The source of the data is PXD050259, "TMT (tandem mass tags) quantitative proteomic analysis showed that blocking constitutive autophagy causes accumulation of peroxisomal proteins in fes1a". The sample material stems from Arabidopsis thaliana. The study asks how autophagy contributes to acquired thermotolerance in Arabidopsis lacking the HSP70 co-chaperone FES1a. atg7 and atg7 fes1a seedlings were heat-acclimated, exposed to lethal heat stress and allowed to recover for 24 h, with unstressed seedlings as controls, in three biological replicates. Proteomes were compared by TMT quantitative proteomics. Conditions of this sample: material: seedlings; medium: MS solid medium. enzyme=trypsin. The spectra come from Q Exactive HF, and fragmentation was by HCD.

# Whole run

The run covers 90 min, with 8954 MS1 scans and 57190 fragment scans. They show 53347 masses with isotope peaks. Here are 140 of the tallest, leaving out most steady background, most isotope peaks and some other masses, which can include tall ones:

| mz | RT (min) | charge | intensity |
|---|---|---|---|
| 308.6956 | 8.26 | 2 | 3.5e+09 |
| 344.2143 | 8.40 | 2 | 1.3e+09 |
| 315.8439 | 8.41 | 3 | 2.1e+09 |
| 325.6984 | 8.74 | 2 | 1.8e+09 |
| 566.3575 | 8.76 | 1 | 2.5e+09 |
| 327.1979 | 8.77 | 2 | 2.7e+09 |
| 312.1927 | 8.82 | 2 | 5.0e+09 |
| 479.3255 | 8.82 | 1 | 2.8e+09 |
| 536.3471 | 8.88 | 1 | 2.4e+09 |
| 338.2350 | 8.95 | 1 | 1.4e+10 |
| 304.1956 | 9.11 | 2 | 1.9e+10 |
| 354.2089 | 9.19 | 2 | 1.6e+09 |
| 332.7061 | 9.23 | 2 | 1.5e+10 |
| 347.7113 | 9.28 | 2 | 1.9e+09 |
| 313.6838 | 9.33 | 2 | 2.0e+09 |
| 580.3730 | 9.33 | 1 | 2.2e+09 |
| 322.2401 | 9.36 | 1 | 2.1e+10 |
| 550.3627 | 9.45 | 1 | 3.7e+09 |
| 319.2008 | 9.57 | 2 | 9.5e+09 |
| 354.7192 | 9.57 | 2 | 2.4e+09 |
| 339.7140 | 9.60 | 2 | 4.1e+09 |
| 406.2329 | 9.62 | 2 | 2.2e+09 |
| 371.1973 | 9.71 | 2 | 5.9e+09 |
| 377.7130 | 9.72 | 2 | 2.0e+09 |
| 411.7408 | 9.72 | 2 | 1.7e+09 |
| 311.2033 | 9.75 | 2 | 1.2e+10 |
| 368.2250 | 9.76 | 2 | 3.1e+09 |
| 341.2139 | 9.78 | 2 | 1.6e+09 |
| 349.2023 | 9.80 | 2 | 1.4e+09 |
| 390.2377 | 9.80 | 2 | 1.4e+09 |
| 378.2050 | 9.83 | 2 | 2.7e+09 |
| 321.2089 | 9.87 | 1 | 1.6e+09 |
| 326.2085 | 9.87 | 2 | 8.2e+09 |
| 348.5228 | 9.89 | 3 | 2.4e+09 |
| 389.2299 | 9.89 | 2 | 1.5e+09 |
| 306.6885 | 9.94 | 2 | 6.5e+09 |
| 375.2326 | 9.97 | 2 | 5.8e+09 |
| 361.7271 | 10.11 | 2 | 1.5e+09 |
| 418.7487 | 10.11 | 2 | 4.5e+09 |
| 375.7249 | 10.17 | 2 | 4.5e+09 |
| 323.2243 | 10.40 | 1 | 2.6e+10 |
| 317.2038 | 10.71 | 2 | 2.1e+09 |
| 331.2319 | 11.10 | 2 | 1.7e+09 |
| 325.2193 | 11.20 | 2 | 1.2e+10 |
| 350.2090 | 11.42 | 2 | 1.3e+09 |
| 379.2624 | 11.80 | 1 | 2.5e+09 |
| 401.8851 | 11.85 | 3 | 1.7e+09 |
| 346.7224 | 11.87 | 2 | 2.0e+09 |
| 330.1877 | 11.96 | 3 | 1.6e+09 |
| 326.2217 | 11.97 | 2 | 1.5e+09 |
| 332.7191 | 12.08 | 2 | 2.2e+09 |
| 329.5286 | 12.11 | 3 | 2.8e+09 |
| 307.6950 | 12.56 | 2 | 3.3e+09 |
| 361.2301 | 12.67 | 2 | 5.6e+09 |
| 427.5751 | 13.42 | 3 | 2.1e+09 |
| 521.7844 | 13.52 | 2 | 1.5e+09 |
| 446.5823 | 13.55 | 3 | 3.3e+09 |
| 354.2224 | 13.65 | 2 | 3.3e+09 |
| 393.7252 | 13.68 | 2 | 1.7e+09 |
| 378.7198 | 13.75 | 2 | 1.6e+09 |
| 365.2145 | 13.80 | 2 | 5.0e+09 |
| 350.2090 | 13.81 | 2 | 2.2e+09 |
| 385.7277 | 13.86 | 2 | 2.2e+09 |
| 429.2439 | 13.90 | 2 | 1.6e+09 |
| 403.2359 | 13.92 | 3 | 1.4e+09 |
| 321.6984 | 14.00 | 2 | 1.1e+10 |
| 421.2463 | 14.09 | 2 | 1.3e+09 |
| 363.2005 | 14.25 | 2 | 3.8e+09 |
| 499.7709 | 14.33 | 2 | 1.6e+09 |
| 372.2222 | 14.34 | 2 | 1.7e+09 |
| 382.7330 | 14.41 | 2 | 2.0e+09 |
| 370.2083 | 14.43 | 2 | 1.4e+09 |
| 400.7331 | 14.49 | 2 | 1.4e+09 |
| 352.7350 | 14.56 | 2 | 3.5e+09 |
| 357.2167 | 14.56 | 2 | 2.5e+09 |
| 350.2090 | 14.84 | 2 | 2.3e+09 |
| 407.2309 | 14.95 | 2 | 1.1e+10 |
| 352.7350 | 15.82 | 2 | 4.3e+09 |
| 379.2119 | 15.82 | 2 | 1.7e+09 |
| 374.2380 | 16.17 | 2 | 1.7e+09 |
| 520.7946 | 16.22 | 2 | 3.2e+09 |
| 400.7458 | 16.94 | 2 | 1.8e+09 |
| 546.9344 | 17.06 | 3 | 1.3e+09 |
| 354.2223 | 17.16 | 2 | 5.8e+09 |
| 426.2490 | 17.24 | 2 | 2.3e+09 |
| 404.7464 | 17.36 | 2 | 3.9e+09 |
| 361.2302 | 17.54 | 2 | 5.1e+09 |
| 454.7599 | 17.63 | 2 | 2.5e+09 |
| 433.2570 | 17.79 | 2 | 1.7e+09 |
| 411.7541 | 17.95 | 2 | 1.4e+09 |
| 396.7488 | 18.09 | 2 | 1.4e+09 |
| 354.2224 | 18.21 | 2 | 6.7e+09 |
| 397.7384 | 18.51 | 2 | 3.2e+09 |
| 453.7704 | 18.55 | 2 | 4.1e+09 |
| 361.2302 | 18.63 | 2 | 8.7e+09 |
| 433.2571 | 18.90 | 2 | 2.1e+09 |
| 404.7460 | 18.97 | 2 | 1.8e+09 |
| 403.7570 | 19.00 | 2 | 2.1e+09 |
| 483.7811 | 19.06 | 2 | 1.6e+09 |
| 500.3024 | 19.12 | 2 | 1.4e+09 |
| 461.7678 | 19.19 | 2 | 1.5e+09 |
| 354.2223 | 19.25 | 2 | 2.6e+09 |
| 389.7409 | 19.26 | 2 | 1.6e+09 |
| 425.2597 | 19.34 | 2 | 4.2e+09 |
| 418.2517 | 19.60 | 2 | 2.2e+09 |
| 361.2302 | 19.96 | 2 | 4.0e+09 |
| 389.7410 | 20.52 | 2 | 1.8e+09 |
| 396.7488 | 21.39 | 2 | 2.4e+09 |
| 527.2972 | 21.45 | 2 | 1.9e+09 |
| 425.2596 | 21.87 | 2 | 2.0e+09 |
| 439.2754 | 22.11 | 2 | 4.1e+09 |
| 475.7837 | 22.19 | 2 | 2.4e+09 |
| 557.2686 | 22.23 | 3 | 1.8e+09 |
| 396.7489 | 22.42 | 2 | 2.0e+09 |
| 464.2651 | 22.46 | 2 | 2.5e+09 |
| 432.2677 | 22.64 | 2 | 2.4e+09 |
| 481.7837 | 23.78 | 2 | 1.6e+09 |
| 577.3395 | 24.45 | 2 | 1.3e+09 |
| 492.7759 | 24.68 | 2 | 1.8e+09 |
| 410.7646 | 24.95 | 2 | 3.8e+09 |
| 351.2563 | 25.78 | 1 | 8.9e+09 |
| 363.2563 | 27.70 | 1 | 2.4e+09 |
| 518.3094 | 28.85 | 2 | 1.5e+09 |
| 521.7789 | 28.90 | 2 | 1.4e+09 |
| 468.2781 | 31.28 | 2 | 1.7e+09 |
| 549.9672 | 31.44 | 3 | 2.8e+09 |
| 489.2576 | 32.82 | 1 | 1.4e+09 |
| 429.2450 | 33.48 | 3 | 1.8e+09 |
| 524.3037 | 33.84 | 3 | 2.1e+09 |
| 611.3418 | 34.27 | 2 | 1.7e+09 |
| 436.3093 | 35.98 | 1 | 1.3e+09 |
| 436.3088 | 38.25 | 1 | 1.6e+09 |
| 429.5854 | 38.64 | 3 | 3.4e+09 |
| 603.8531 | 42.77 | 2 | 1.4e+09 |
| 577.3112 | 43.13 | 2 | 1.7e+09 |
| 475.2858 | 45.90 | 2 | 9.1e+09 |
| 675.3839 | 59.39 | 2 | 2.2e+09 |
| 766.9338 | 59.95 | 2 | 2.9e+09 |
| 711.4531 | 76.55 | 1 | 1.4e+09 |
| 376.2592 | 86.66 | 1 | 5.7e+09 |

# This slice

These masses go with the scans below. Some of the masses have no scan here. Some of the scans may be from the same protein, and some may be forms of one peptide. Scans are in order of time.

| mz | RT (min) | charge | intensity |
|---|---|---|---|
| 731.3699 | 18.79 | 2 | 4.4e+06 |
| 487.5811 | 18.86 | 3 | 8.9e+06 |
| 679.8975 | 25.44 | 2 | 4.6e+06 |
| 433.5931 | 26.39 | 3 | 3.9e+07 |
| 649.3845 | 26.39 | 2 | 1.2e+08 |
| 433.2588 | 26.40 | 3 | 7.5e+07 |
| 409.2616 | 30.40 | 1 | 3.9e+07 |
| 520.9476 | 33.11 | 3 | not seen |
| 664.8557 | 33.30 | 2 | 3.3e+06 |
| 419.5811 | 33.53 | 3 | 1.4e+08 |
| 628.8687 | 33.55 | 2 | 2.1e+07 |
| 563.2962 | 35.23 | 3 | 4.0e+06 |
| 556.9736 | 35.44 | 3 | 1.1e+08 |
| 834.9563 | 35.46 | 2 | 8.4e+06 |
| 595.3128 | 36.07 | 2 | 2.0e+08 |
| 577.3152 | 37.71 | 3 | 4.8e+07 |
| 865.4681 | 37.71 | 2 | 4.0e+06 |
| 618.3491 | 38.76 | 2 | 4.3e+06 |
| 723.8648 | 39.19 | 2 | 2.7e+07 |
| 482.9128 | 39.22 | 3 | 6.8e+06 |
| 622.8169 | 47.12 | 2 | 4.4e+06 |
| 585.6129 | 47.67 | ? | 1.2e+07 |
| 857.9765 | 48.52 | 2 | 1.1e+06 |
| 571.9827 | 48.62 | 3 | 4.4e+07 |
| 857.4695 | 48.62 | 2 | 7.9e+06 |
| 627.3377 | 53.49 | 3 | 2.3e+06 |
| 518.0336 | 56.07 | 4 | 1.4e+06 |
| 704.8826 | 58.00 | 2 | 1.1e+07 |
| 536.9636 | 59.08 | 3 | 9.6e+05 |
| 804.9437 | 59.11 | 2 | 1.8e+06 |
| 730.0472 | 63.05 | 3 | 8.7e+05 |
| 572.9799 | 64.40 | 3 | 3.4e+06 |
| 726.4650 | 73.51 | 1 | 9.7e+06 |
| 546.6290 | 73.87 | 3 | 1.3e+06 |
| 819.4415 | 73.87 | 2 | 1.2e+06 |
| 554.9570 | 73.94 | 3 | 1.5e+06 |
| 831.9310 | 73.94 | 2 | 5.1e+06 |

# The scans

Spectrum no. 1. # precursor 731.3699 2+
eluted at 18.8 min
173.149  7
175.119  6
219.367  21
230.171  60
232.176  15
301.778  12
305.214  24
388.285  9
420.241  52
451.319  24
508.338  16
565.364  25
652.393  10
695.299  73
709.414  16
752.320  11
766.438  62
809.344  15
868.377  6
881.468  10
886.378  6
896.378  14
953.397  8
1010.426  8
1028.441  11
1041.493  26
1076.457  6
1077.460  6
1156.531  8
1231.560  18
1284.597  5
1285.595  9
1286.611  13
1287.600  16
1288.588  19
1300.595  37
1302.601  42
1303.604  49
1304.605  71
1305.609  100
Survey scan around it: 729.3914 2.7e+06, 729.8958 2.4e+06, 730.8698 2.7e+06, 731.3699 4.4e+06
Top candidate: [+304.2071]-DC[+57.0215]DGGSGGK[+304.2071] as its M+1 isotope (99%)
Protein: Cold shock domain-containing protein 3 (CSP3, Q94C69)
Peak labels: [(695.299, "b3"), (766.438, "y6"), (420.241, "b1"), (1041.493, "y8"), (565.364, "y3"), (451.319, "y1"), (305.214, "whole tag"), (508.338, "y2"), (709.414, "y5"), (809.344, "b5"), (896.378, "b6"), (752.320, "b4"), (652.393, "y4"), (881.468, "y7"), (953.397, "b7"), (1010.426, "b8"), (868.377, "a6")]

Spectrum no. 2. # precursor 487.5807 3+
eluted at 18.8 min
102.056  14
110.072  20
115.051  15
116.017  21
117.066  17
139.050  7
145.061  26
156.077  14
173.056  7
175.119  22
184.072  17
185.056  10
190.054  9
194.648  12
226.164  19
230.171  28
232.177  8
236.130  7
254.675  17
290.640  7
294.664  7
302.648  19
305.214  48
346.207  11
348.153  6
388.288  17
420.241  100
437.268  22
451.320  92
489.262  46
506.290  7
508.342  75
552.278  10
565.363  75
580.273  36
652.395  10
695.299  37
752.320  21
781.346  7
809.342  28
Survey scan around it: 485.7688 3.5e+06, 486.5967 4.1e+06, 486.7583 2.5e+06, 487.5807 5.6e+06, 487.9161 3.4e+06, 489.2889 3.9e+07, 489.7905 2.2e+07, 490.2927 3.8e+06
Top candidate: [+304.2071]-DC[+57.0215]DGGSGGK[+304.2071] (99%)
Protein: Cold shock domain-containing protein 3 (CSP3, Q94C69)
Peak labels: [(420.241, "b1"), (451.320, "y1"), (508.342, "y2"), (565.363, "y3"), (305.214, "whole tag"), (695.299, "b3"), (580.273, "b2"), (809.342, "b5"), (145.061, "internal GS"), (752.320, "b4"), (226.164, "y1++"), (254.675, "y2++"), (117.066, "internal GS-CO"), (115.051, "internal GG"), (346.207, "y5-H2O++"), (652.395, "y4"), (552.278, "a2"), (781.346, "a5"), (173.056, "internal DG")]

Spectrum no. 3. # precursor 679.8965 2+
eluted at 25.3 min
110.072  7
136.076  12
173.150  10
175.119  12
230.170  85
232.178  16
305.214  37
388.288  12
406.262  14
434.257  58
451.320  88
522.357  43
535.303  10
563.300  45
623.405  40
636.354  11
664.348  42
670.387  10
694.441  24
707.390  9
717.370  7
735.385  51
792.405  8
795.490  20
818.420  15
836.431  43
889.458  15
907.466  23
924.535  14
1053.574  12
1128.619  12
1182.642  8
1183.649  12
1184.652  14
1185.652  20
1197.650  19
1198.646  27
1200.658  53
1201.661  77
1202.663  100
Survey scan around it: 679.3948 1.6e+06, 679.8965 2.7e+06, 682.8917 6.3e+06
Top candidate: [+304.2071]-EETATAK[+304.2071] as its M+1 isotope (99%)
Protein: Light-harvesting complex-like protein 3 isotype 1, chloroplastic (LIL3.1, Q9SYX1)
Peak labels: [(451.320, "y1"), (434.257, "b1"), (735.385, "b4"), (563.300, "b2"), (522.357, "y2"), (836.431, "b5"), (664.348, "b3"), (623.405, "y3"), (305.214, "whole tag"), (694.441, "y4"), (907.466, "b6"), (795.490, "y5"), (889.458, "b6-H2O"), (818.420, "b5-H2O"), (406.262, "a1"), (924.535, "y6"), (636.354, "a3"), (670.387, "p-H2O++"), (535.303, "a2"), (707.390, "a4"), (717.370, "b4-H2O")]

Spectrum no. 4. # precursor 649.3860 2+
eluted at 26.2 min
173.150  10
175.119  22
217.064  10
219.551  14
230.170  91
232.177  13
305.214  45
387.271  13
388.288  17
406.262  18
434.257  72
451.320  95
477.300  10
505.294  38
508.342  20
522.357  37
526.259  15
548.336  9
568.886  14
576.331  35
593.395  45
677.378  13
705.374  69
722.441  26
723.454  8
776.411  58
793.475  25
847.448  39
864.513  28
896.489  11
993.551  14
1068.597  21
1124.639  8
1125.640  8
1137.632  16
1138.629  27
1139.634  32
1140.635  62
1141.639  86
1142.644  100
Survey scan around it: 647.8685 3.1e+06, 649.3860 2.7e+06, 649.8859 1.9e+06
Top candidate: [+304.2071]-EAAEAAK[+304.2071] (99%)
Protein: Protein PLASTID TRANSCRIPTIONALLY ACTIVE 16, chloroplastic (PTAC16, Q9STF2) (or a close relative)
Peak labels: [(451.320, "y1"), (434.257, "b1"), (705.374, "b4"), (776.411, "b5"), (593.395, "y3"), (305.214, "whole tag"), (847.448, "b6"), (505.294, "b2"), (522.357, "y2"), (576.331, "b3"), (864.513, "y6"), (722.441, "y4"), (793.475, "y5"), (406.262, "a1"), (677.378, "a4"), (477.300, "a2"), (548.336, "a3")]

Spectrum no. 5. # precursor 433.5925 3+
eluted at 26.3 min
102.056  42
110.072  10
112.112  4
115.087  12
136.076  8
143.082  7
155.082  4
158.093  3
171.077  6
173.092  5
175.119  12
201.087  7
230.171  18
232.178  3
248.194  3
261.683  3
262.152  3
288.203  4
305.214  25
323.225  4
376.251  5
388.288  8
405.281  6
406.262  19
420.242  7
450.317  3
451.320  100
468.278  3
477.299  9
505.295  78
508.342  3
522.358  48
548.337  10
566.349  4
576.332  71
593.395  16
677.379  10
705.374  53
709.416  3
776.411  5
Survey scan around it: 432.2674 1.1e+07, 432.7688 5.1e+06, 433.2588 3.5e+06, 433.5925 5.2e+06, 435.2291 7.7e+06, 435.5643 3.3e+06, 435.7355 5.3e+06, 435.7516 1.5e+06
Top candidate: [+304.2071]-EAAEAAK[+304.2071] as its M+1 isotope (95%)
Protein: Protein PLASTID TRANSCRIPTIONALLY ACTIVE 16, chloroplastic (PTAC16, Q9STF2) (or a close relative)
Peak labels: [(451.320, "y1"), (505.295, "b2"), (576.332, "b3"), (705.374, "b4"), (522.358, "y2"), (102.056, "imm. E"), (305.214, "whole tag"), (406.262, "a1"), (593.395, "y3"), (115.087, "internal AA-CO"), (548.337, "a3"), (677.379, "a4"), (477.299, "a2"), (143.082, "internal AA"), (201.087, "internal AE"), (173.092, "internal AE-CO"), (776.411, "b5"), (261.683, "y2++")]

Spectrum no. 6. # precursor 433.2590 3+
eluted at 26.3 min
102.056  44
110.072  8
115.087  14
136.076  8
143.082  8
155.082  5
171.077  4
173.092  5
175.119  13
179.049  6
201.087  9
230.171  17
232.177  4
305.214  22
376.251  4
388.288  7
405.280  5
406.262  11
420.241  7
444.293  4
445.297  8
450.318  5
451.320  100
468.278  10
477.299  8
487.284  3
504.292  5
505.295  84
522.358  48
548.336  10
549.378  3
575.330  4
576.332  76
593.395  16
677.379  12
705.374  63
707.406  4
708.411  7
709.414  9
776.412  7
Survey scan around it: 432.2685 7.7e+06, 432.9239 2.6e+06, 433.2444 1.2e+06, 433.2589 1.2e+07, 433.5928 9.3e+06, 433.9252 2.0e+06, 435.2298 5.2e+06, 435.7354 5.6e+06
The same neutral mass as scan 4, in a different charge state and at about the same time. The peaks in common include scan 4's b2, b3, b4, b5, y1, y2 and y3.
Top candidate: [+304.2071]-EAAEAAK[+304.2071] (95%)
Protein: Protein PLASTID TRANSCRIPTIONALLY ACTIVE 16, chloroplastic (PTAC16, Q9STF2) (or a close relative)
Peak labels: [(451.320, "y1"), (505.295, "b2"), (576.332, "b3"), (705.374, "b4"), (522.358, "y2"), (102.056, "imm. E"), (305.214, "whole tag"), (593.395, "y3"), (115.087, "internal AA-CO"), (677.379, "a4"), (406.262, "a1"), (548.336, "a3"), (201.087, "internal AE"), (477.299, "a2"), (143.082, "internal AA"), (776.412, "b5"), (173.092, "internal AE-CO"), (487.284, "b2-H2O")]

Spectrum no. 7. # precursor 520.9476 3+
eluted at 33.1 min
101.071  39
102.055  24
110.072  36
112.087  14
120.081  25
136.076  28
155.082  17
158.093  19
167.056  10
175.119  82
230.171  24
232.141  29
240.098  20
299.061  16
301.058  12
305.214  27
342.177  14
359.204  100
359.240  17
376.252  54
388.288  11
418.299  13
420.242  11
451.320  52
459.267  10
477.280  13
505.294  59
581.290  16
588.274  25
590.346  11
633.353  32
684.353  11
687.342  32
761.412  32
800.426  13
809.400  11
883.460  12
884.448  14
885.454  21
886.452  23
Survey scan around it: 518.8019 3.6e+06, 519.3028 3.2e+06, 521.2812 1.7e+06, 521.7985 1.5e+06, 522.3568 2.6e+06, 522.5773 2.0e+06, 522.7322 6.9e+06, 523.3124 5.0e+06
Top candidate: [+304.2071]-AEQQLVNDPSR (99%)
Protein: Aspartate aminotransferase, cytoplasmic isozyme 1 (ASP2, P46645)
Peak labels: [(359.204, "y3"), (175.119, "y1"), (505.294, "b2"), (376.252, "b1"), (101.071, "imm. Q"), (633.353, "b3"), (687.342, "y6"), (761.412, "b4"), (305.214, "whole tag"), (588.274, "y5"), (102.055, "imm. E"), (158.093, "y1-NH3"), (342.177, "y3-NH3"), (112.087, "imm. R-NH3"), (800.426, "y7")]

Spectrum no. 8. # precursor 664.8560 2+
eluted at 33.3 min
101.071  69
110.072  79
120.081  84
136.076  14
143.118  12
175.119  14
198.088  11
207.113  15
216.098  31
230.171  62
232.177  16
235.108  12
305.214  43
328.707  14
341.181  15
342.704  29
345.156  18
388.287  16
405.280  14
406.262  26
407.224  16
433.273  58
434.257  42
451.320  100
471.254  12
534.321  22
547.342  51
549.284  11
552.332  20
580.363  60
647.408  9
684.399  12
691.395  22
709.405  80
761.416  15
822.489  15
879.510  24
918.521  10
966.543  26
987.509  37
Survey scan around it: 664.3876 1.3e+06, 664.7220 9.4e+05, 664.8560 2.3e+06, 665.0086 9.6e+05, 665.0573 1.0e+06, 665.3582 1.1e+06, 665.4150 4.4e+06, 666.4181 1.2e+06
Top candidate: FSQSGIEEK[+304.2071] (99%)
Protein: Histidine biosynthesis bifunctional protein hisIE, chloroplastic (HISN2, O82768)
Peak labels: [(451.320, "y1"), (120.081, "imm. F"), (709.405, "y3"), (101.071, "imm. Q"), (580.363, "y2"), (305.214, "whole tag"), (966.543, "y6"), (879.510, "y5"), (691.395, "y3-H2O"), (345.156, "b3-H2O"), (207.113, "a2"), (822.489, "y4"), (235.108, "b2")]

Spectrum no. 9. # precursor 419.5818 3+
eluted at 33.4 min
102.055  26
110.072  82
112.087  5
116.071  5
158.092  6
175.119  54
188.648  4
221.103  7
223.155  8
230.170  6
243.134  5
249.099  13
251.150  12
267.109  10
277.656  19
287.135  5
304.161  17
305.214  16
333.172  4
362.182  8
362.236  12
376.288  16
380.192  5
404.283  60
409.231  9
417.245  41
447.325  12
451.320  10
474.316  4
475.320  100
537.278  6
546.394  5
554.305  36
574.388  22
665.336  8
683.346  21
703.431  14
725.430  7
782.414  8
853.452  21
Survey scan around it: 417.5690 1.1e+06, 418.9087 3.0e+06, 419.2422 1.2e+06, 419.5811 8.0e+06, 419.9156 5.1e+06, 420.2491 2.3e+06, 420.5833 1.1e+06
Top candidate: [+304.2071]-VAVEHLER (98%)
Protein: T-complex protein 1 subunit epsilon (CCT5, O04450)
Peak labels: [(475.320, "b2"), (110.072, "imm. H"), (404.283, "b1"), (175.119, "y1"), (417.245, "y3"), (554.305, "y4"), (102.055, "imm. E"), (574.388, "b3"), (683.346, "y5"), (853.452, "y7"), (277.656, "y4++"), (304.161, "y2"), (305.214, "whole tag"), (376.288, "a1"), (703.431, "b4"), (249.099, "internal EH-H2O"), (447.325, "a2"), (251.150, "internal HL"), (267.109, "internal EH"), (665.336, "y5-H2O"), (223.155, "internal HL-CO"), (782.414, "y6"), (362.182, "internal EHL-H2O"), (537.278, "y4-NH3"), (158.092, "y1-NH3"), (546.394, "a3"), (380.192, "internal EHL"), (112.087, "imm. R-NH3"), (243.134, "internal LE"), (287.135, "y2-NH3"), (333.172, "y5-H2O++")]

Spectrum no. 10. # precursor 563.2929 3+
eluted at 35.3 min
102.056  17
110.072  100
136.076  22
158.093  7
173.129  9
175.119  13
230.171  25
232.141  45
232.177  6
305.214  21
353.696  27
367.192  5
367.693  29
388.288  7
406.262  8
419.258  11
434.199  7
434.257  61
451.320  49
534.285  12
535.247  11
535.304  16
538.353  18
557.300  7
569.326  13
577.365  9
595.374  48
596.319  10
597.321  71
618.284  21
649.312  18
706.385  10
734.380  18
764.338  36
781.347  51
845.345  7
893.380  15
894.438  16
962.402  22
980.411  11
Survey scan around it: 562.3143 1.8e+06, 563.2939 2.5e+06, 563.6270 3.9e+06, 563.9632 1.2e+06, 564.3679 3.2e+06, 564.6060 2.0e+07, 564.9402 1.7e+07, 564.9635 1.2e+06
Top candidate: [+304.2071]-NDDDESLGSK[+304.2071] (99%)
Protein: Light-harvesting complex-like protein 3 isotype 1, chloroplastic (LIL3.1, Q9SYX1)
Peak labels: [(451.320, "y1"), (595.374, "y3"), (764.338, "b4"), (962.402, "b6-H2O"), (305.214, "whole tag"), (649.312, "b3"), (538.353, "y2"), (102.056, "imm. E"), (893.380, "b5"), (534.285, "b2"), (980.411, "b6"), (419.258, "b1"), (577.365, "y3-H2O")]

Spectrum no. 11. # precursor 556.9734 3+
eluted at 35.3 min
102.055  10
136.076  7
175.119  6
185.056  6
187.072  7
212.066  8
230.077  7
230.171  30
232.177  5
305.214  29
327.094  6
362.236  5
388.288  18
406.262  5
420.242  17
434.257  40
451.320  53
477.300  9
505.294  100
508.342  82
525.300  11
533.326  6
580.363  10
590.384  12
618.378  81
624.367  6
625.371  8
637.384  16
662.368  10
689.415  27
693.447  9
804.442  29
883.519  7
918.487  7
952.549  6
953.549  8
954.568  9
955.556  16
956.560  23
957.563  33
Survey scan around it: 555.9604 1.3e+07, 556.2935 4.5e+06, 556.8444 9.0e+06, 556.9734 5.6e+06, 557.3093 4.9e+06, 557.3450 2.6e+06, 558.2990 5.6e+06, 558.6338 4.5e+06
Top candidate: [+304.2071]-EALADNNEGK[+304.2071] (99%)
Protein: GrpE protein homolog (EMB1241, Q9XQC7)
Peak labels: [(505.294, "b2"), (508.342, "y2"), (618.378, "b3"), (451.320, "y1"), (434.257, "b1"), (305.214, "whole tag"), (804.442, "b5"), (689.415, "b4"), (637.384, "y3"), (590.384, "a3"), (102.055, "imm. E"), (477.300, "a2"), (918.487, "b6"), (230.077, "internal DN"), (187.072, "internal AD"), (406.262, "a1")]

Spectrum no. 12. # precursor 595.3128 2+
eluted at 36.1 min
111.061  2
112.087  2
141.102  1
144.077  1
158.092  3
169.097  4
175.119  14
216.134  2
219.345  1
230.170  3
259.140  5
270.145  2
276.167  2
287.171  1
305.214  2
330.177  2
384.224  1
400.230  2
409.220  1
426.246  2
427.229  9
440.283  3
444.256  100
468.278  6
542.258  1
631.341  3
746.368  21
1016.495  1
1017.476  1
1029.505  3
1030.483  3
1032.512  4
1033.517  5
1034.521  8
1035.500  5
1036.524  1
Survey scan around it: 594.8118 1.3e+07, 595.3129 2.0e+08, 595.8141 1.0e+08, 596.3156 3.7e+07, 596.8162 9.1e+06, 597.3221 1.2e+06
Top candidate: [+304.2071]-YYDPATR (98%)
Protein: Aspartate aminotransferase, cytoplasmic isozyme 1 (ASP2, P46645) (or a close relative)
Peak labels: [(444.256, "y4"), (746.368, "b3"), (175.119, "y1"), (427.229, "y4-NH3"), (468.278, "b1"), (259.140, "y2-NH3"), (169.097, "internal PA"), (440.283, "a1"), (631.341, "b2"), (158.092, "y1-NH3"), (270.145, "internal PAT"), (426.246, "y4-H2O"), (330.177, "y3-NH3"), (276.167, "y2"), (305.214, "whole tag"), (112.087, "imm. R-NH3"), (542.258, "y5-NH3"), (141.102, "internal PA-CO")]

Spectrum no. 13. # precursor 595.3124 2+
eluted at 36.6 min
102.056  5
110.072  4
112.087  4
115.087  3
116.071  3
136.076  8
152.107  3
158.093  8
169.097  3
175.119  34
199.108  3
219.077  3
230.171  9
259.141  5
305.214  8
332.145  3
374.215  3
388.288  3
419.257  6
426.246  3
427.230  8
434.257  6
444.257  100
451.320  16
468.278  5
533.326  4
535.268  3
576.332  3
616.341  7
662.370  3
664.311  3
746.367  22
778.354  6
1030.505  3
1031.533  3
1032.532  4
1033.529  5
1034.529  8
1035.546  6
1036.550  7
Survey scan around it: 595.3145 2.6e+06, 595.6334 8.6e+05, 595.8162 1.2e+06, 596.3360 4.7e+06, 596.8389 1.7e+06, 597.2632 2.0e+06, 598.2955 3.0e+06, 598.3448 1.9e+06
The same precursor as scan 12. Recurring here: scan 12's b1, b3, y1 and y4.
Top candidate: [+304.2071]-YYDPATR (70%)
Protein: Aspartate aminotransferase, cytoplasmic isozyme 1 (ASP2, P46645) (or a close relative), if the peptide is right
Peak labels: [(444.257, "y4"), (175.119, "y1"), (746.367, "b3"), (136.076, "imm. Y"), (305.214, "whole tag"), (427.230, "y4-NH3"), (158.093, "y1-NH3"), (468.278, "b1"), (259.141, "y2-NH3"), (112.087, "imm. R-NH3"), (169.097, "internal PA"), (426.246, "y4-H2O")]

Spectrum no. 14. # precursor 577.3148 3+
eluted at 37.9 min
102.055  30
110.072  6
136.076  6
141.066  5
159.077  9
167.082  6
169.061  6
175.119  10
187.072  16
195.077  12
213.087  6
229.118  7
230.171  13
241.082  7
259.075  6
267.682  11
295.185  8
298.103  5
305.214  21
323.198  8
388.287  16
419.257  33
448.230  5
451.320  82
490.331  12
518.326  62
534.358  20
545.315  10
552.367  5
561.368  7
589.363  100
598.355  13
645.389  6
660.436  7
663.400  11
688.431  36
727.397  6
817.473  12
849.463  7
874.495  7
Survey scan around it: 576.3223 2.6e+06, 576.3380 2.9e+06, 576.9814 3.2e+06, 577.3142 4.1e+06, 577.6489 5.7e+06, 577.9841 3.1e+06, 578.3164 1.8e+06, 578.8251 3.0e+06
Top candidate: [+304.2071]-NVAVEGEEM[+15.9949]K[+304.2071] (99%)
Protein: Light-harvesting complex-like protein 3 isotype 1, chloroplastic (LIL3.1, Q9SYX1)
Peak labels: [(589.363, "b3"), (451.320, "y1"), (518.326, "b2"), (688.431, "b4"), (419.257, "b1"), (102.055, "imm. E"), (305.214, "whole tag"), (534.358, "y2-CH4SO"), (187.072, "internal EG"), (598.355, "y2"), (490.331, "a2"), (817.473, "b5"), (663.400, "y3-CH4SO"), (159.077, "internal EG-CO"), (660.436, "a4"), (849.463, "y5-CH4SO"), (561.368, "a3"), (874.495, "b6"), (229.118, "internal VE"), (727.397, "y3"), (169.061, "internal EG-H2O"), (448.230, "y5-H2O++")]

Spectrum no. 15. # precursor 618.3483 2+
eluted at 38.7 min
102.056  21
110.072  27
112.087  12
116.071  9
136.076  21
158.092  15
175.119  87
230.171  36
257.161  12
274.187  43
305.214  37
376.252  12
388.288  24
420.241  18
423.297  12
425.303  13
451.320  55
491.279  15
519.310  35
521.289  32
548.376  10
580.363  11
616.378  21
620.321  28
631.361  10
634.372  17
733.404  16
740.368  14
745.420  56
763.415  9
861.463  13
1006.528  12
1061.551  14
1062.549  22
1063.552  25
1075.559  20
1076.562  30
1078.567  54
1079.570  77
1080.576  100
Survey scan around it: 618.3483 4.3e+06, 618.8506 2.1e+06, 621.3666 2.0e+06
Top candidate: [+304.2071]-ADEIAGTVR (99%)
Protein: Flavonol 3-O-glucosyltransferase UGT71C1 (UGT71C1, O82381)
Peak labels: [(175.119, "y1"), (745.420, "y7"), (274.187, "y2"), (305.214, "whole tag"), (620.321, "b3"), (102.056, "imm. E"), (616.378, "y6"), (733.404, "b4"), (158.092, "y1-NH3"), (491.279, "b2"), (861.463, "b6"), (376.252, "b1"), (257.161, "y2-NH3"), (112.087, "imm. R-NH3")]

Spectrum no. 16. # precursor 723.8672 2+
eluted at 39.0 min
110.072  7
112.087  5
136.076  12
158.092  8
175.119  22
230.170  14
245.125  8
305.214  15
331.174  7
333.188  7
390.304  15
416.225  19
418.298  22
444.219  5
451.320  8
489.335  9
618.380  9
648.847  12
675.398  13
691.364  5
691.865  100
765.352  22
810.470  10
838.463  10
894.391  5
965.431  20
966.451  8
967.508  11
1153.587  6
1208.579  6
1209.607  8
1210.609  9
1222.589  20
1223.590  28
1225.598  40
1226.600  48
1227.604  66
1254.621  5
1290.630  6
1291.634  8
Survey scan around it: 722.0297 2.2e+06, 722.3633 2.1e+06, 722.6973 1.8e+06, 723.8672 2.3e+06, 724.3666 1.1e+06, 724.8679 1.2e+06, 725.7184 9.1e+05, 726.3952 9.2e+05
Top candidate: [+304.2071]-IAEGYEM[+15.9949]ASR (99%)
Protein: T-complex protein 1 subunit epsilon (CCT5, O04450)
Peak labels: [(691.865, "p-CH4SO++"), (418.298, "b1"), (175.119, "y1"), (765.352, "y7-CH4SO"), (965.431, "y9-CH4SO"), (416.225, "y4-CH4SO"), (390.304, "a1"), (305.214, "whole tag"), (675.398, "b4"), (136.076, "imm. Y"), (967.508, "b6"), (838.463, "b5"), (810.470, "a5"), (618.380, "b3"), (489.335, "b2"), (245.125, "y2-NH3"), (158.092, "y1-NH3"), (333.188, "y3"), (112.087, "imm. R-NH3"), (894.391, "y8-CH4SO")]

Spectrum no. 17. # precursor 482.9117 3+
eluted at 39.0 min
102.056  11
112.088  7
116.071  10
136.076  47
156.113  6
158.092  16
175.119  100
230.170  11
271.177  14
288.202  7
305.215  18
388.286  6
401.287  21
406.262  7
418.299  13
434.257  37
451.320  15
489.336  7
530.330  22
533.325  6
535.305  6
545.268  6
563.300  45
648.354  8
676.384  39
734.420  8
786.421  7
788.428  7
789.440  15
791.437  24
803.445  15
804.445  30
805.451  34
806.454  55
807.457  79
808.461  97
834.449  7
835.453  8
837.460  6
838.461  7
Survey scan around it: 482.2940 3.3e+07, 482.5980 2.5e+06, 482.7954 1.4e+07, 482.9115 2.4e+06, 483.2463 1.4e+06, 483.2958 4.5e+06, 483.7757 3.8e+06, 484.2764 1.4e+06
Same neutral mass as scan 16, in a different charge state and at about the same time. Recurring here: that scan's b1, b2, b5 and y1.
Top candidate: [+304.2071]-IAEGYEM[+15.9949]ASR (90%)
Protein: T-complex protein 1 subunit epsilon (CCT5, O04450)
Peak labels: [(175.119, "y1"), (136.076, "imm. Y"), (305.215, "whole tag"), (158.092, "y1-NH3"), (418.299, "b1"), (102.056, "imm. E"), (838.461, "b5"), (489.336, "b2"), (112.088, "imm. R-NH3"), (545.268, "y5-CH4SO")]

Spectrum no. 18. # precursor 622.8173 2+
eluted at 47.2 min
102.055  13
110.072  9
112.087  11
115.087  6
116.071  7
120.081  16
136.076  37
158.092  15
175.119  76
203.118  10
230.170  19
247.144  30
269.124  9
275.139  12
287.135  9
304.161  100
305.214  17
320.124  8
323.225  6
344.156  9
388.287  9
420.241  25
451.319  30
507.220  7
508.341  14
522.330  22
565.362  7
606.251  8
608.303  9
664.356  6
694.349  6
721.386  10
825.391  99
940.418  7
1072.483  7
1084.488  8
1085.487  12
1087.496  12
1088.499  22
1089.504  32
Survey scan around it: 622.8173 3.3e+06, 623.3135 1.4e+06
Top candidate: [+304.2071]-N[+0.9840]MGLYGER (99%)
Protein: Aspartate aminotransferase, cytoplasmic isozyme 1 (ASP2, P46645) (or a close relative)
Peak labels: [(304.161, "y2"), (825.391, "y7"), (175.119, "y1"), (136.076, "imm. Y"), (420.241, "b1"), (305.214, "whole tag"), (158.092, "y1-NH3"), (102.055, "imm. E"), (112.087, "imm. R-NH3"), (721.386, "b4"), (608.303, "b3"), (287.135, "y2-NH3"), (344.156, "y3-NH3"), (507.220, "y4-NH3"), (694.349, "y6")]

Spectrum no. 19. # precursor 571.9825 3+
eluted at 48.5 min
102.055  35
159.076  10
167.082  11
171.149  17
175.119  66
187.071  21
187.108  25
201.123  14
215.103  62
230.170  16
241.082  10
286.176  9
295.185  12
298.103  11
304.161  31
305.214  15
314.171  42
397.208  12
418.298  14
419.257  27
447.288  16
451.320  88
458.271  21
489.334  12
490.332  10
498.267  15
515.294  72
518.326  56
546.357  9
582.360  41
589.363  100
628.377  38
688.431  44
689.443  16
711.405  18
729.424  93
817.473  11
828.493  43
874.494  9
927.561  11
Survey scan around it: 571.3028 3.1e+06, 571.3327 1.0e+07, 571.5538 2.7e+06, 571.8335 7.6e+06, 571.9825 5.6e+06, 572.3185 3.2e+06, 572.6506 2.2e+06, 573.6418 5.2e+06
Against scan 14, this peptide measures about 16.00 Da lighter. The peaks in common include scan 14's b1, b2, b3, b4, b5, b6 and y1. Moved by the same mass: that scan's y2 to 582.360, y3 to 711.405.
Top candidate: [+304.2071]-NVAVEGEEMK[+304.2071] (99%)
Protein: Light-harvesting complex-like protein 3 isotype 1, chloroplastic (LIL3.1, Q9SYX1)
Peak labels: [(589.363, "b3"), (451.320, "y1"), (518.326, "b2"), (688.431, "b4"), (582.360, "y2"), (102.055, "imm. E"), (419.257, "b1"), (711.405, "y3"), (305.214, "whole tag"), (817.473, "b5"), (490.332, "a2"), (874.494, "b6")]

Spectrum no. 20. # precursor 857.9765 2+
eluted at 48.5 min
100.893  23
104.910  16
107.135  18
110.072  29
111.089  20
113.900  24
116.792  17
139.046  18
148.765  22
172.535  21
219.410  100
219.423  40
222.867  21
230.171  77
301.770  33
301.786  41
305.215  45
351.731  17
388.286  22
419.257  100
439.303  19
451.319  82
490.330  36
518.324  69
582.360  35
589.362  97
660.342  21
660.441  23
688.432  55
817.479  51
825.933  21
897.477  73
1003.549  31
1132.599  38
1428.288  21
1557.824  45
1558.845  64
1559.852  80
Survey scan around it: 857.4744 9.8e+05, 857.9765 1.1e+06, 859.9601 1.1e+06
Top candidate: [+304.2071]-NVAVEGEEMK[+304.2071] as its M+1 isotope (99%)
Protein: Light-harvesting complex-like protein 3 isotype 1, chloroplastic (LIL3.1, Q9SYX1)
Peak labels: [(419.257, "b1"), (589.362, "b3"), (451.319, "y1"), (897.477, "y5"), (518.324, "b2"), (688.432, "b4"), (817.479, "b5"), (305.215, "whole tag"), (1132.599, "b8"), (490.330, "a2"), (582.360, "y2"), (1003.549, "b7"), (660.441, "a4")]

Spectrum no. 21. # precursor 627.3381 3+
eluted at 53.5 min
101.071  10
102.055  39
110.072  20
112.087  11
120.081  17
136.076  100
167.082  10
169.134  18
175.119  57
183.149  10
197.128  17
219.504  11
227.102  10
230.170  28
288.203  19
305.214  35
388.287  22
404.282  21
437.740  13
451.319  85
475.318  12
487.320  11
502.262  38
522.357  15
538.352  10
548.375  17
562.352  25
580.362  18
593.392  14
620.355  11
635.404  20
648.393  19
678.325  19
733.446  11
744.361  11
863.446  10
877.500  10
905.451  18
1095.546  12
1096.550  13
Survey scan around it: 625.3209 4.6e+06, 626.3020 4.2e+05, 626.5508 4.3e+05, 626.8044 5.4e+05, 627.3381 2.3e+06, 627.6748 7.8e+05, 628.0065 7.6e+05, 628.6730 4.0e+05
Top candidate: [+304.2071]-VASLSN[+0.9840]ELSVERDR (85%)
Protein: GrpE protein homolog (EMB1241, Q9XQC7)
Peak labels: [(175.119, "y1"), (102.055, "imm. E"), (502.262, "y8++"), (305.214, "whole tag"), (562.352, "b3"), (404.282, "b1"), (437.740, "y7++"), (475.318, "b2"), (744.361, "y6-NH3"), (112.087, "imm. R-NH3"), (877.500, "b6")]

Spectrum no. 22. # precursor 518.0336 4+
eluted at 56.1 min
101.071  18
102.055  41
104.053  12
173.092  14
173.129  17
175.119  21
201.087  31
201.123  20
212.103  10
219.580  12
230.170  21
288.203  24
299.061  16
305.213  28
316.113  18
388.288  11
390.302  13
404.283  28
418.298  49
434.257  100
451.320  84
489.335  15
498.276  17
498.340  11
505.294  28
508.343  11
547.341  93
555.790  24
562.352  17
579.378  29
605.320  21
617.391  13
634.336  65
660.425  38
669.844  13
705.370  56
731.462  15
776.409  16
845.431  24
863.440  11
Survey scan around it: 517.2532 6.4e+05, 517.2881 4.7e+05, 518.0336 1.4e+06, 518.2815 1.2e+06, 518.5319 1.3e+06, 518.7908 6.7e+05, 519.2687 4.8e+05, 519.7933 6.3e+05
Top candidate: [+304.2071]-EAEAASLAEDAQQK[+304.2071] (90%)
Protein: Protein PLASTID TRANSCRIPTIONALLY ACTIVE 16, chloroplastic (PTAC16, Q9STF2)
Peak labels: [(434.257, "b1"), (451.320, "y1"), (634.336, "b3"), (705.370, "b4"), (102.055, "imm. E"), (579.378, "y2"), (305.213, "whole tag"), (505.294, "b2"), (845.431, "b6-H2O"), (316.113, "internal AED"), (101.071, "imm. Q"), (562.352, "y2-NH3"), (776.409, "b5"), (863.440, "b6")]

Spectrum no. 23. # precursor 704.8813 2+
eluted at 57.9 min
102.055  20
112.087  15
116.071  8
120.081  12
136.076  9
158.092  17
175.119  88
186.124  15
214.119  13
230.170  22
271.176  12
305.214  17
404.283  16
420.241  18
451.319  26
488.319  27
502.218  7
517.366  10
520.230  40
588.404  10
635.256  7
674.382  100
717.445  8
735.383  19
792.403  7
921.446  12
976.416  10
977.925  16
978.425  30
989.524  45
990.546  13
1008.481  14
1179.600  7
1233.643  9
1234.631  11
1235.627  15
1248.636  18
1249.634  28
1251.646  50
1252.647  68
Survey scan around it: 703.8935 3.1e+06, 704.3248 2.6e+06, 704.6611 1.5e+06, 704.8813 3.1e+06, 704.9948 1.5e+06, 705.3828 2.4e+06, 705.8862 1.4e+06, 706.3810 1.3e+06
Top candidate: [+304.2071]-DLSDGESILR (99%)
Protein: Uncharacterized protein (C24_LOCUS13025, A0A5S9XD64)
Peak labels: [(674.382, "y6"), (175.119, "y1"), (989.524, "y9"), (488.319, "y4"), (102.055, "imm. E"), (735.383, "b4"), (420.241, "b1"), (305.214, "whole tag"), (158.092, "y1-NH3"), (112.087, "imm. R-NH3"), (1008.481, "b7"), (921.446, "b6"), (271.176, "y2-NH3"), (792.403, "b5")]

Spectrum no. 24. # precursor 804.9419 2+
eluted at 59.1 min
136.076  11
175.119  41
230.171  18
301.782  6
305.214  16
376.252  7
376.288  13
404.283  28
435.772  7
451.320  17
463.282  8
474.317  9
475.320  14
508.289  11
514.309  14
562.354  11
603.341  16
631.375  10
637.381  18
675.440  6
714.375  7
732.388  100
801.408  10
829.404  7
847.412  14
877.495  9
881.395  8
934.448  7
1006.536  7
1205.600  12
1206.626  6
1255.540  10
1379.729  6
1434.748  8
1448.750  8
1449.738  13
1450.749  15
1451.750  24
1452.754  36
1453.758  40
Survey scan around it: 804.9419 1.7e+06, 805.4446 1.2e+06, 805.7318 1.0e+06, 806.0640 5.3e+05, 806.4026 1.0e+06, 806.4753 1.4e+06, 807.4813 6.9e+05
Relative to scan 21, this peptide measures about 271.12 Da lighter. The peaks in common include that scan's b1, b2, b3, b6 and y1.
Top candidate: [+304.2071]-VASLSN[+0.9840]ELSVER (99%)
Protein: GrpE protein homolog (EMB1241, Q9XQC7)
Peak labels: [(732.388, "y6"), (175.119, "y1"), (404.283, "b1"), (305.214, "whole tag"), (603.341, "y5"), (475.320, "b2"), (847.412, "y7"), (376.288, "a1"), (1205.600, "y11"), (562.354, "b3"), (877.495, "b6"), (1006.536, "b7"), (934.448, "y8"), (714.375, "y6-H2O"), (829.404, "y7-H2O"), (675.440, "b4")]

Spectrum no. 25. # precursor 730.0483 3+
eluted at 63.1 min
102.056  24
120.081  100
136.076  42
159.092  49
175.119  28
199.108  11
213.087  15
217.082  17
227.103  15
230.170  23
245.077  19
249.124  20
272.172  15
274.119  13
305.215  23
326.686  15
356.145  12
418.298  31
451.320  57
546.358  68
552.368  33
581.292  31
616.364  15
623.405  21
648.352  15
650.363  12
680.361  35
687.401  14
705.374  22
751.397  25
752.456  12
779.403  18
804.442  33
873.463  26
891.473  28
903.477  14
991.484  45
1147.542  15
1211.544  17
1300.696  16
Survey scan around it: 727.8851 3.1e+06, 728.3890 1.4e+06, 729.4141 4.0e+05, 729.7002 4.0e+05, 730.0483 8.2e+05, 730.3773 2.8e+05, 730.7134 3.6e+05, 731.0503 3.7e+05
Top candidate: [+304.2071]-DVEGVSWETEEATK[+304.2071] (99%)
Protein: Ethylene-insensitive protein 2 (EIN2, Q9S814)
Peak labels: [(451.320, "y1"), (159.092, "imm. W"), (552.368, "y2"), (804.442, "b5"), (891.473, "b6"), (873.463, "b6-H2O"), (102.056, "imm. E"), (305.215, "whole tag"), (705.374, "b4"), (623.405, "y3"), (648.352, "b3")]

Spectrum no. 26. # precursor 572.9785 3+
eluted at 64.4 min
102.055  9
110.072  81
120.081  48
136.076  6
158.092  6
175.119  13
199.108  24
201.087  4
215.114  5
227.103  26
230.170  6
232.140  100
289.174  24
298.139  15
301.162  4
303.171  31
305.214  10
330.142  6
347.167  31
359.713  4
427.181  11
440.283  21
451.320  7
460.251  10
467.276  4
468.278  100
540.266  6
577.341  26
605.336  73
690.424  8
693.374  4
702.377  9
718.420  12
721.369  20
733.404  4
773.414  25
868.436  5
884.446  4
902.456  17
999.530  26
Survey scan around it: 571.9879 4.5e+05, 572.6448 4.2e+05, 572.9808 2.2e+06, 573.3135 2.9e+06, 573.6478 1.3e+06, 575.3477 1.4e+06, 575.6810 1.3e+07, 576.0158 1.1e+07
Top candidate: [+304.2071]-YHLPEAELLN[+0.9840]GR (99%)
Protein: Light-harvesting complex-like protein 3 isotype 1, chloroplastic (LIL3.1, Q9SYX1) (or a close relative)
Peak labels: [(232.140, "y2"), (468.278, "b1"), (110.072, "imm. H"), (605.336, "b2"), (303.171, "b2++"), (347.167, "y3"), (227.103, "internal PE"), (577.341, "a2"), (773.414, "y7"), (199.108, "internal PE-CO"), (440.283, "a1"), (902.456, "y8"), (298.139, "internal PEA"), (175.119, "y1"), (718.420, "b3"), (427.181, "internal PEAE"), (305.214, "whole tag"), (460.251, "y4"), (102.055, "imm. E"), (702.377, "y6"), (690.424, "a3"), (330.142, "y3-NH3"), (158.092, "y1-NH3"), (540.266, "internal PEAEL"), (136.076, "imm. Y"), (215.114, "y2-NH3"), (884.446, "y8-H2O"), (359.713, "b3++"), (201.087, "internal EA")]

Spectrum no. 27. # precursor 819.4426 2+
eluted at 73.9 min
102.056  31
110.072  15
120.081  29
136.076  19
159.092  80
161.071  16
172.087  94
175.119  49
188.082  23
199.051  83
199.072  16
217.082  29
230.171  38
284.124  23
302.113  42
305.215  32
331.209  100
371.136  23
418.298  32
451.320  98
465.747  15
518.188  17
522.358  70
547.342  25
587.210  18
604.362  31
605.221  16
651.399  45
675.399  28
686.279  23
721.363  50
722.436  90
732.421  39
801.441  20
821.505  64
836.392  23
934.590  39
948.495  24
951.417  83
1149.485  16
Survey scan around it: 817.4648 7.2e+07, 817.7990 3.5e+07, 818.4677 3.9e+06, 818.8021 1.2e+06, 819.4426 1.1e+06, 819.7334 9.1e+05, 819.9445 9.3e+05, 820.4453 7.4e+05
Top candidate: TDWDSVIVAEAK[+304.2071] (99%)
Protein: Light-harvesting complex-like protein 3 isotype 1, chloroplastic (LIL3.1, Q9SYX1)
Peak labels: [(451.320, "y1"), (722.436, "y4"), (159.092, "imm. W"), (522.358, "y2"), (821.505, "y5"), (651.399, "y3"), (934.590, "y6"), (305.215, "whole tag"), (102.056, "imm. E"), (217.082, "b2"), (686.279, "b6-H2O"), (587.210, "b5-H2O"), (518.188, "b4"), (199.072, "b2-H2O"), (605.221, "b5")]

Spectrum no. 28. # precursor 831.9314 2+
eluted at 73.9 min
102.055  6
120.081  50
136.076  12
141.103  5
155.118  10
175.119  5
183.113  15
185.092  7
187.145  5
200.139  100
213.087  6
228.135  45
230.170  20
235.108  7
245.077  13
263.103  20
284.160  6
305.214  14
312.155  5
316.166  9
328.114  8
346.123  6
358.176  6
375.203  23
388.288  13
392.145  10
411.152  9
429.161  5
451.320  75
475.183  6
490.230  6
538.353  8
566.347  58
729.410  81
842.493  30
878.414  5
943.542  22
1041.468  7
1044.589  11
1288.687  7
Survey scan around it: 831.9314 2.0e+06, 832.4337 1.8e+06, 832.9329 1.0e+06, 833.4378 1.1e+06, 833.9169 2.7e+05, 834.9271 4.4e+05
Top candidate: NLFDETTLYDK[+304.2071] (99%)
Protein: Light-harvesting complex-like protein 3 isotype 1, chloroplastic (LIL3.1, Q9SYX1)
Peak labels: [(200.139, "a2"), (729.410, "y3"), (451.320, "y1"), (566.347, "y2"), (120.081, "imm. F"), (228.135, "b2"), (842.493, "y4"), (375.203, "b3"), (943.542, "y5"), (263.103, "internal FD"), (305.214, "whole tag"), (245.077, "internal DE"), (136.076, "imm. Y"), (1044.589, "y6"), (392.145, "internal FDE"), (328.114, "internal DET-H2O"), (235.108, "internal FD-CO"), (358.176, "b3-NH3"), (490.230, "b4"), (102.055, "imm. E"), (346.123, "internal DET")]

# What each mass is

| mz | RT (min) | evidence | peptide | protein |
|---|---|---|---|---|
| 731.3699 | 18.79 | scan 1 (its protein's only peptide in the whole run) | [+304.2071]-DC[+57.0215]DGGSGGK[+304.2071] as its M+1 isotope | CSP3 (rests on one peptide) |
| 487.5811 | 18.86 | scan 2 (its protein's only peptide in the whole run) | [+304.2071]-DC[+57.0215]DGGSGGK[+304.2071] | CSP3 (rests on one peptide) |
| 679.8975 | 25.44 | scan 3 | [+304.2071]-EETATAK[+304.2071] as its M+1 isotope | LIL3.1 |
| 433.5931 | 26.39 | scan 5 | [+304.2071]-EAAEAAK[+304.2071] as its M+1 isotope | PTAC16 (or a close relative) |
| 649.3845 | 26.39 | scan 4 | [+304.2071]-EAAEAAK[+304.2071] | PTAC16 (or a close relative) |
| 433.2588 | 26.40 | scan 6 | [+304.2071]-EAAEAAK[+304.2071] | PTAC16 (or a close relative) |
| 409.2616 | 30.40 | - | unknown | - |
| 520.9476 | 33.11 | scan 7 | [+304.2071]-AEQQLVNDPSR | ASP2 |
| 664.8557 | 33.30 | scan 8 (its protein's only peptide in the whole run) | FSQSGIEEK[+304.2071] | HISN2 (rests on one peptide) |
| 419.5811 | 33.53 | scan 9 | [+304.2071]-VAVEHLER | CCT5 |
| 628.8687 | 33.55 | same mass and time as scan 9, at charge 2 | [+304.2071]-VAVEHLER | CCT5 |
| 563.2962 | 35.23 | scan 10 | [+304.2071]-NDDDESLGSK[+304.2071] | LIL3.1 |
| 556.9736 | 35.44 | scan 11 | [+304.2071]-EALADNNEGK[+304.2071] | GrpE protein homolog (Q9XQC7) |
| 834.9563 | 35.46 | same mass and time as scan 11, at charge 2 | [+304.2071]-EALADNNEGK[+304.2071] | GrpE protein homolog (Q9XQC7) |
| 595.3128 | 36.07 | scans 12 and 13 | [+304.2071]-YYDPATR | ASP2 (or a close relative) |
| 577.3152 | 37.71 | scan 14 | [+304.2071]-NVAVEGEEM[+15.9949]K[+304.2071] | LIL3.1 |
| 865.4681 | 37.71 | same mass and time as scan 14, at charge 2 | [+304.2071]-NVAVEGEEM[+15.9949]K[+304.2071] | LIL3.1 |
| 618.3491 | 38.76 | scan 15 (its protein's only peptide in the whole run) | [+304.2071]-ADEIAGTVR | UGT71C1 (rests on one peptide) |
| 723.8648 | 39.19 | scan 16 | [+304.2071]-IAEGYEM[+15.9949]ASR | CCT5 |
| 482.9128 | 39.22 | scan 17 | [+304.2071]-IAEGYEM[+15.9949]ASR | CCT5 |
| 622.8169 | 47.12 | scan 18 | [+304.2071]-N[+0.9840]MGLYGER | ASP2 (or a close relative) |
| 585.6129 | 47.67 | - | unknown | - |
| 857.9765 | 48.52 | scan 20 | [+304.2071]-NVAVEGEEMK[+304.2071] as its M+1 isotope | LIL3.1 |
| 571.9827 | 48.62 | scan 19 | [+304.2071]-NVAVEGEEMK[+304.2071] | LIL3.1 |
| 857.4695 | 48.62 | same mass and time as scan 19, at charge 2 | [+304.2071]-NVAVEGEEMK[+304.2071] | LIL3.1 |
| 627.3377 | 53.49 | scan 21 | [+304.2071]-VASLSN[+0.9840]ELSVERDR | GrpE protein homolog (Q9XQC7) |
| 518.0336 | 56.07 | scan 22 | [+304.2071]-EAEAASLAEDAQQK[+304.2071] | PTAC16 |
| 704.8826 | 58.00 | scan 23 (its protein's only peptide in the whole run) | [+304.2071]-DLSDGESILR | Uncharacterized protein (A0A5S9XD64) (rests on one peptide) |
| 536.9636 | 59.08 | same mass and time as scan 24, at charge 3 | [+304.2071]-VASLSN[+0.9840]ELSVER | GrpE protein homolog (Q9XQC7) |
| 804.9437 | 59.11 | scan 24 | [+304.2071]-VASLSN[+0.9840]ELSVER | GrpE protein homolog (Q9XQC7) |
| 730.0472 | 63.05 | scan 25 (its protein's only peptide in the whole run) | [+304.2071]-DVEGVSWETEEATK[+304.2071] | EIN2 (rests on one peptide) |
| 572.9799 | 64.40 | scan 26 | [+304.2071]-YHLPEAELLN[+0.9840]GR | LIL3.1 (or a close relative) |
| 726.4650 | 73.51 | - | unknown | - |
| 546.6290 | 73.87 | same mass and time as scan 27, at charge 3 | TDWDSVIVAEAK[+304.2071] | LIL3.1 |
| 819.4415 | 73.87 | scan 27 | TDWDSVIVAEAK[+304.2071] | LIL3.1 |
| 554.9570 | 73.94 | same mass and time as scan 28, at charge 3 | NLFDETTLYDK[+304.2071] | LIL3.1 |
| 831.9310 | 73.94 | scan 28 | NLFDETTLYDK[+304.2071] | LIL3.1 |

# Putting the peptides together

- Scans 3, 10, 14, 19, 20, 26, 27 and 28: 6 peptides of Light-harvesting complex-like protein 3 isotype 1, chloroplastic (LIL3.1, Q9SYX1). These scans cover residues 78-94, 123-134, 168-179, 233-243 and 251-260 of its 262 residues. 1 of the peptides could also come from a close relative.
- Scans 4, 5, 6 and 22: 2 peptides of Protein PLASTID TRANSCRIPTIONALLY ACTIVE 16, chloroplastic (PTAC16, Q9STF2). These scans cover residues 371-377 and 390-403 of its 510 residues. 1 of the peptides could also come from a close relative.
- Scans 7, 12 and 18: 3 peptides of Aspartate aminotransferase, cytoplasmic isozyme 1 (ASP2, P46645). These scans cover residues 55-65, 153-159 and 252-259 of its 405 residues. 2 of the peptides could also come from a close relative. Scan 13 may belong here too.
- Scans 9, 16 and 17: 2 peptides of T-complex protein 1 subunit epsilon (CCT5, O04450). These scans cover residues 129-146 of its 535 residues.
- Scans 11, 21 and 24: 3 peptides of GrpE protein homolog (EMB1241, Q9XQC7). These scans cover residues 121-130 and 152-165 of its 326 residues.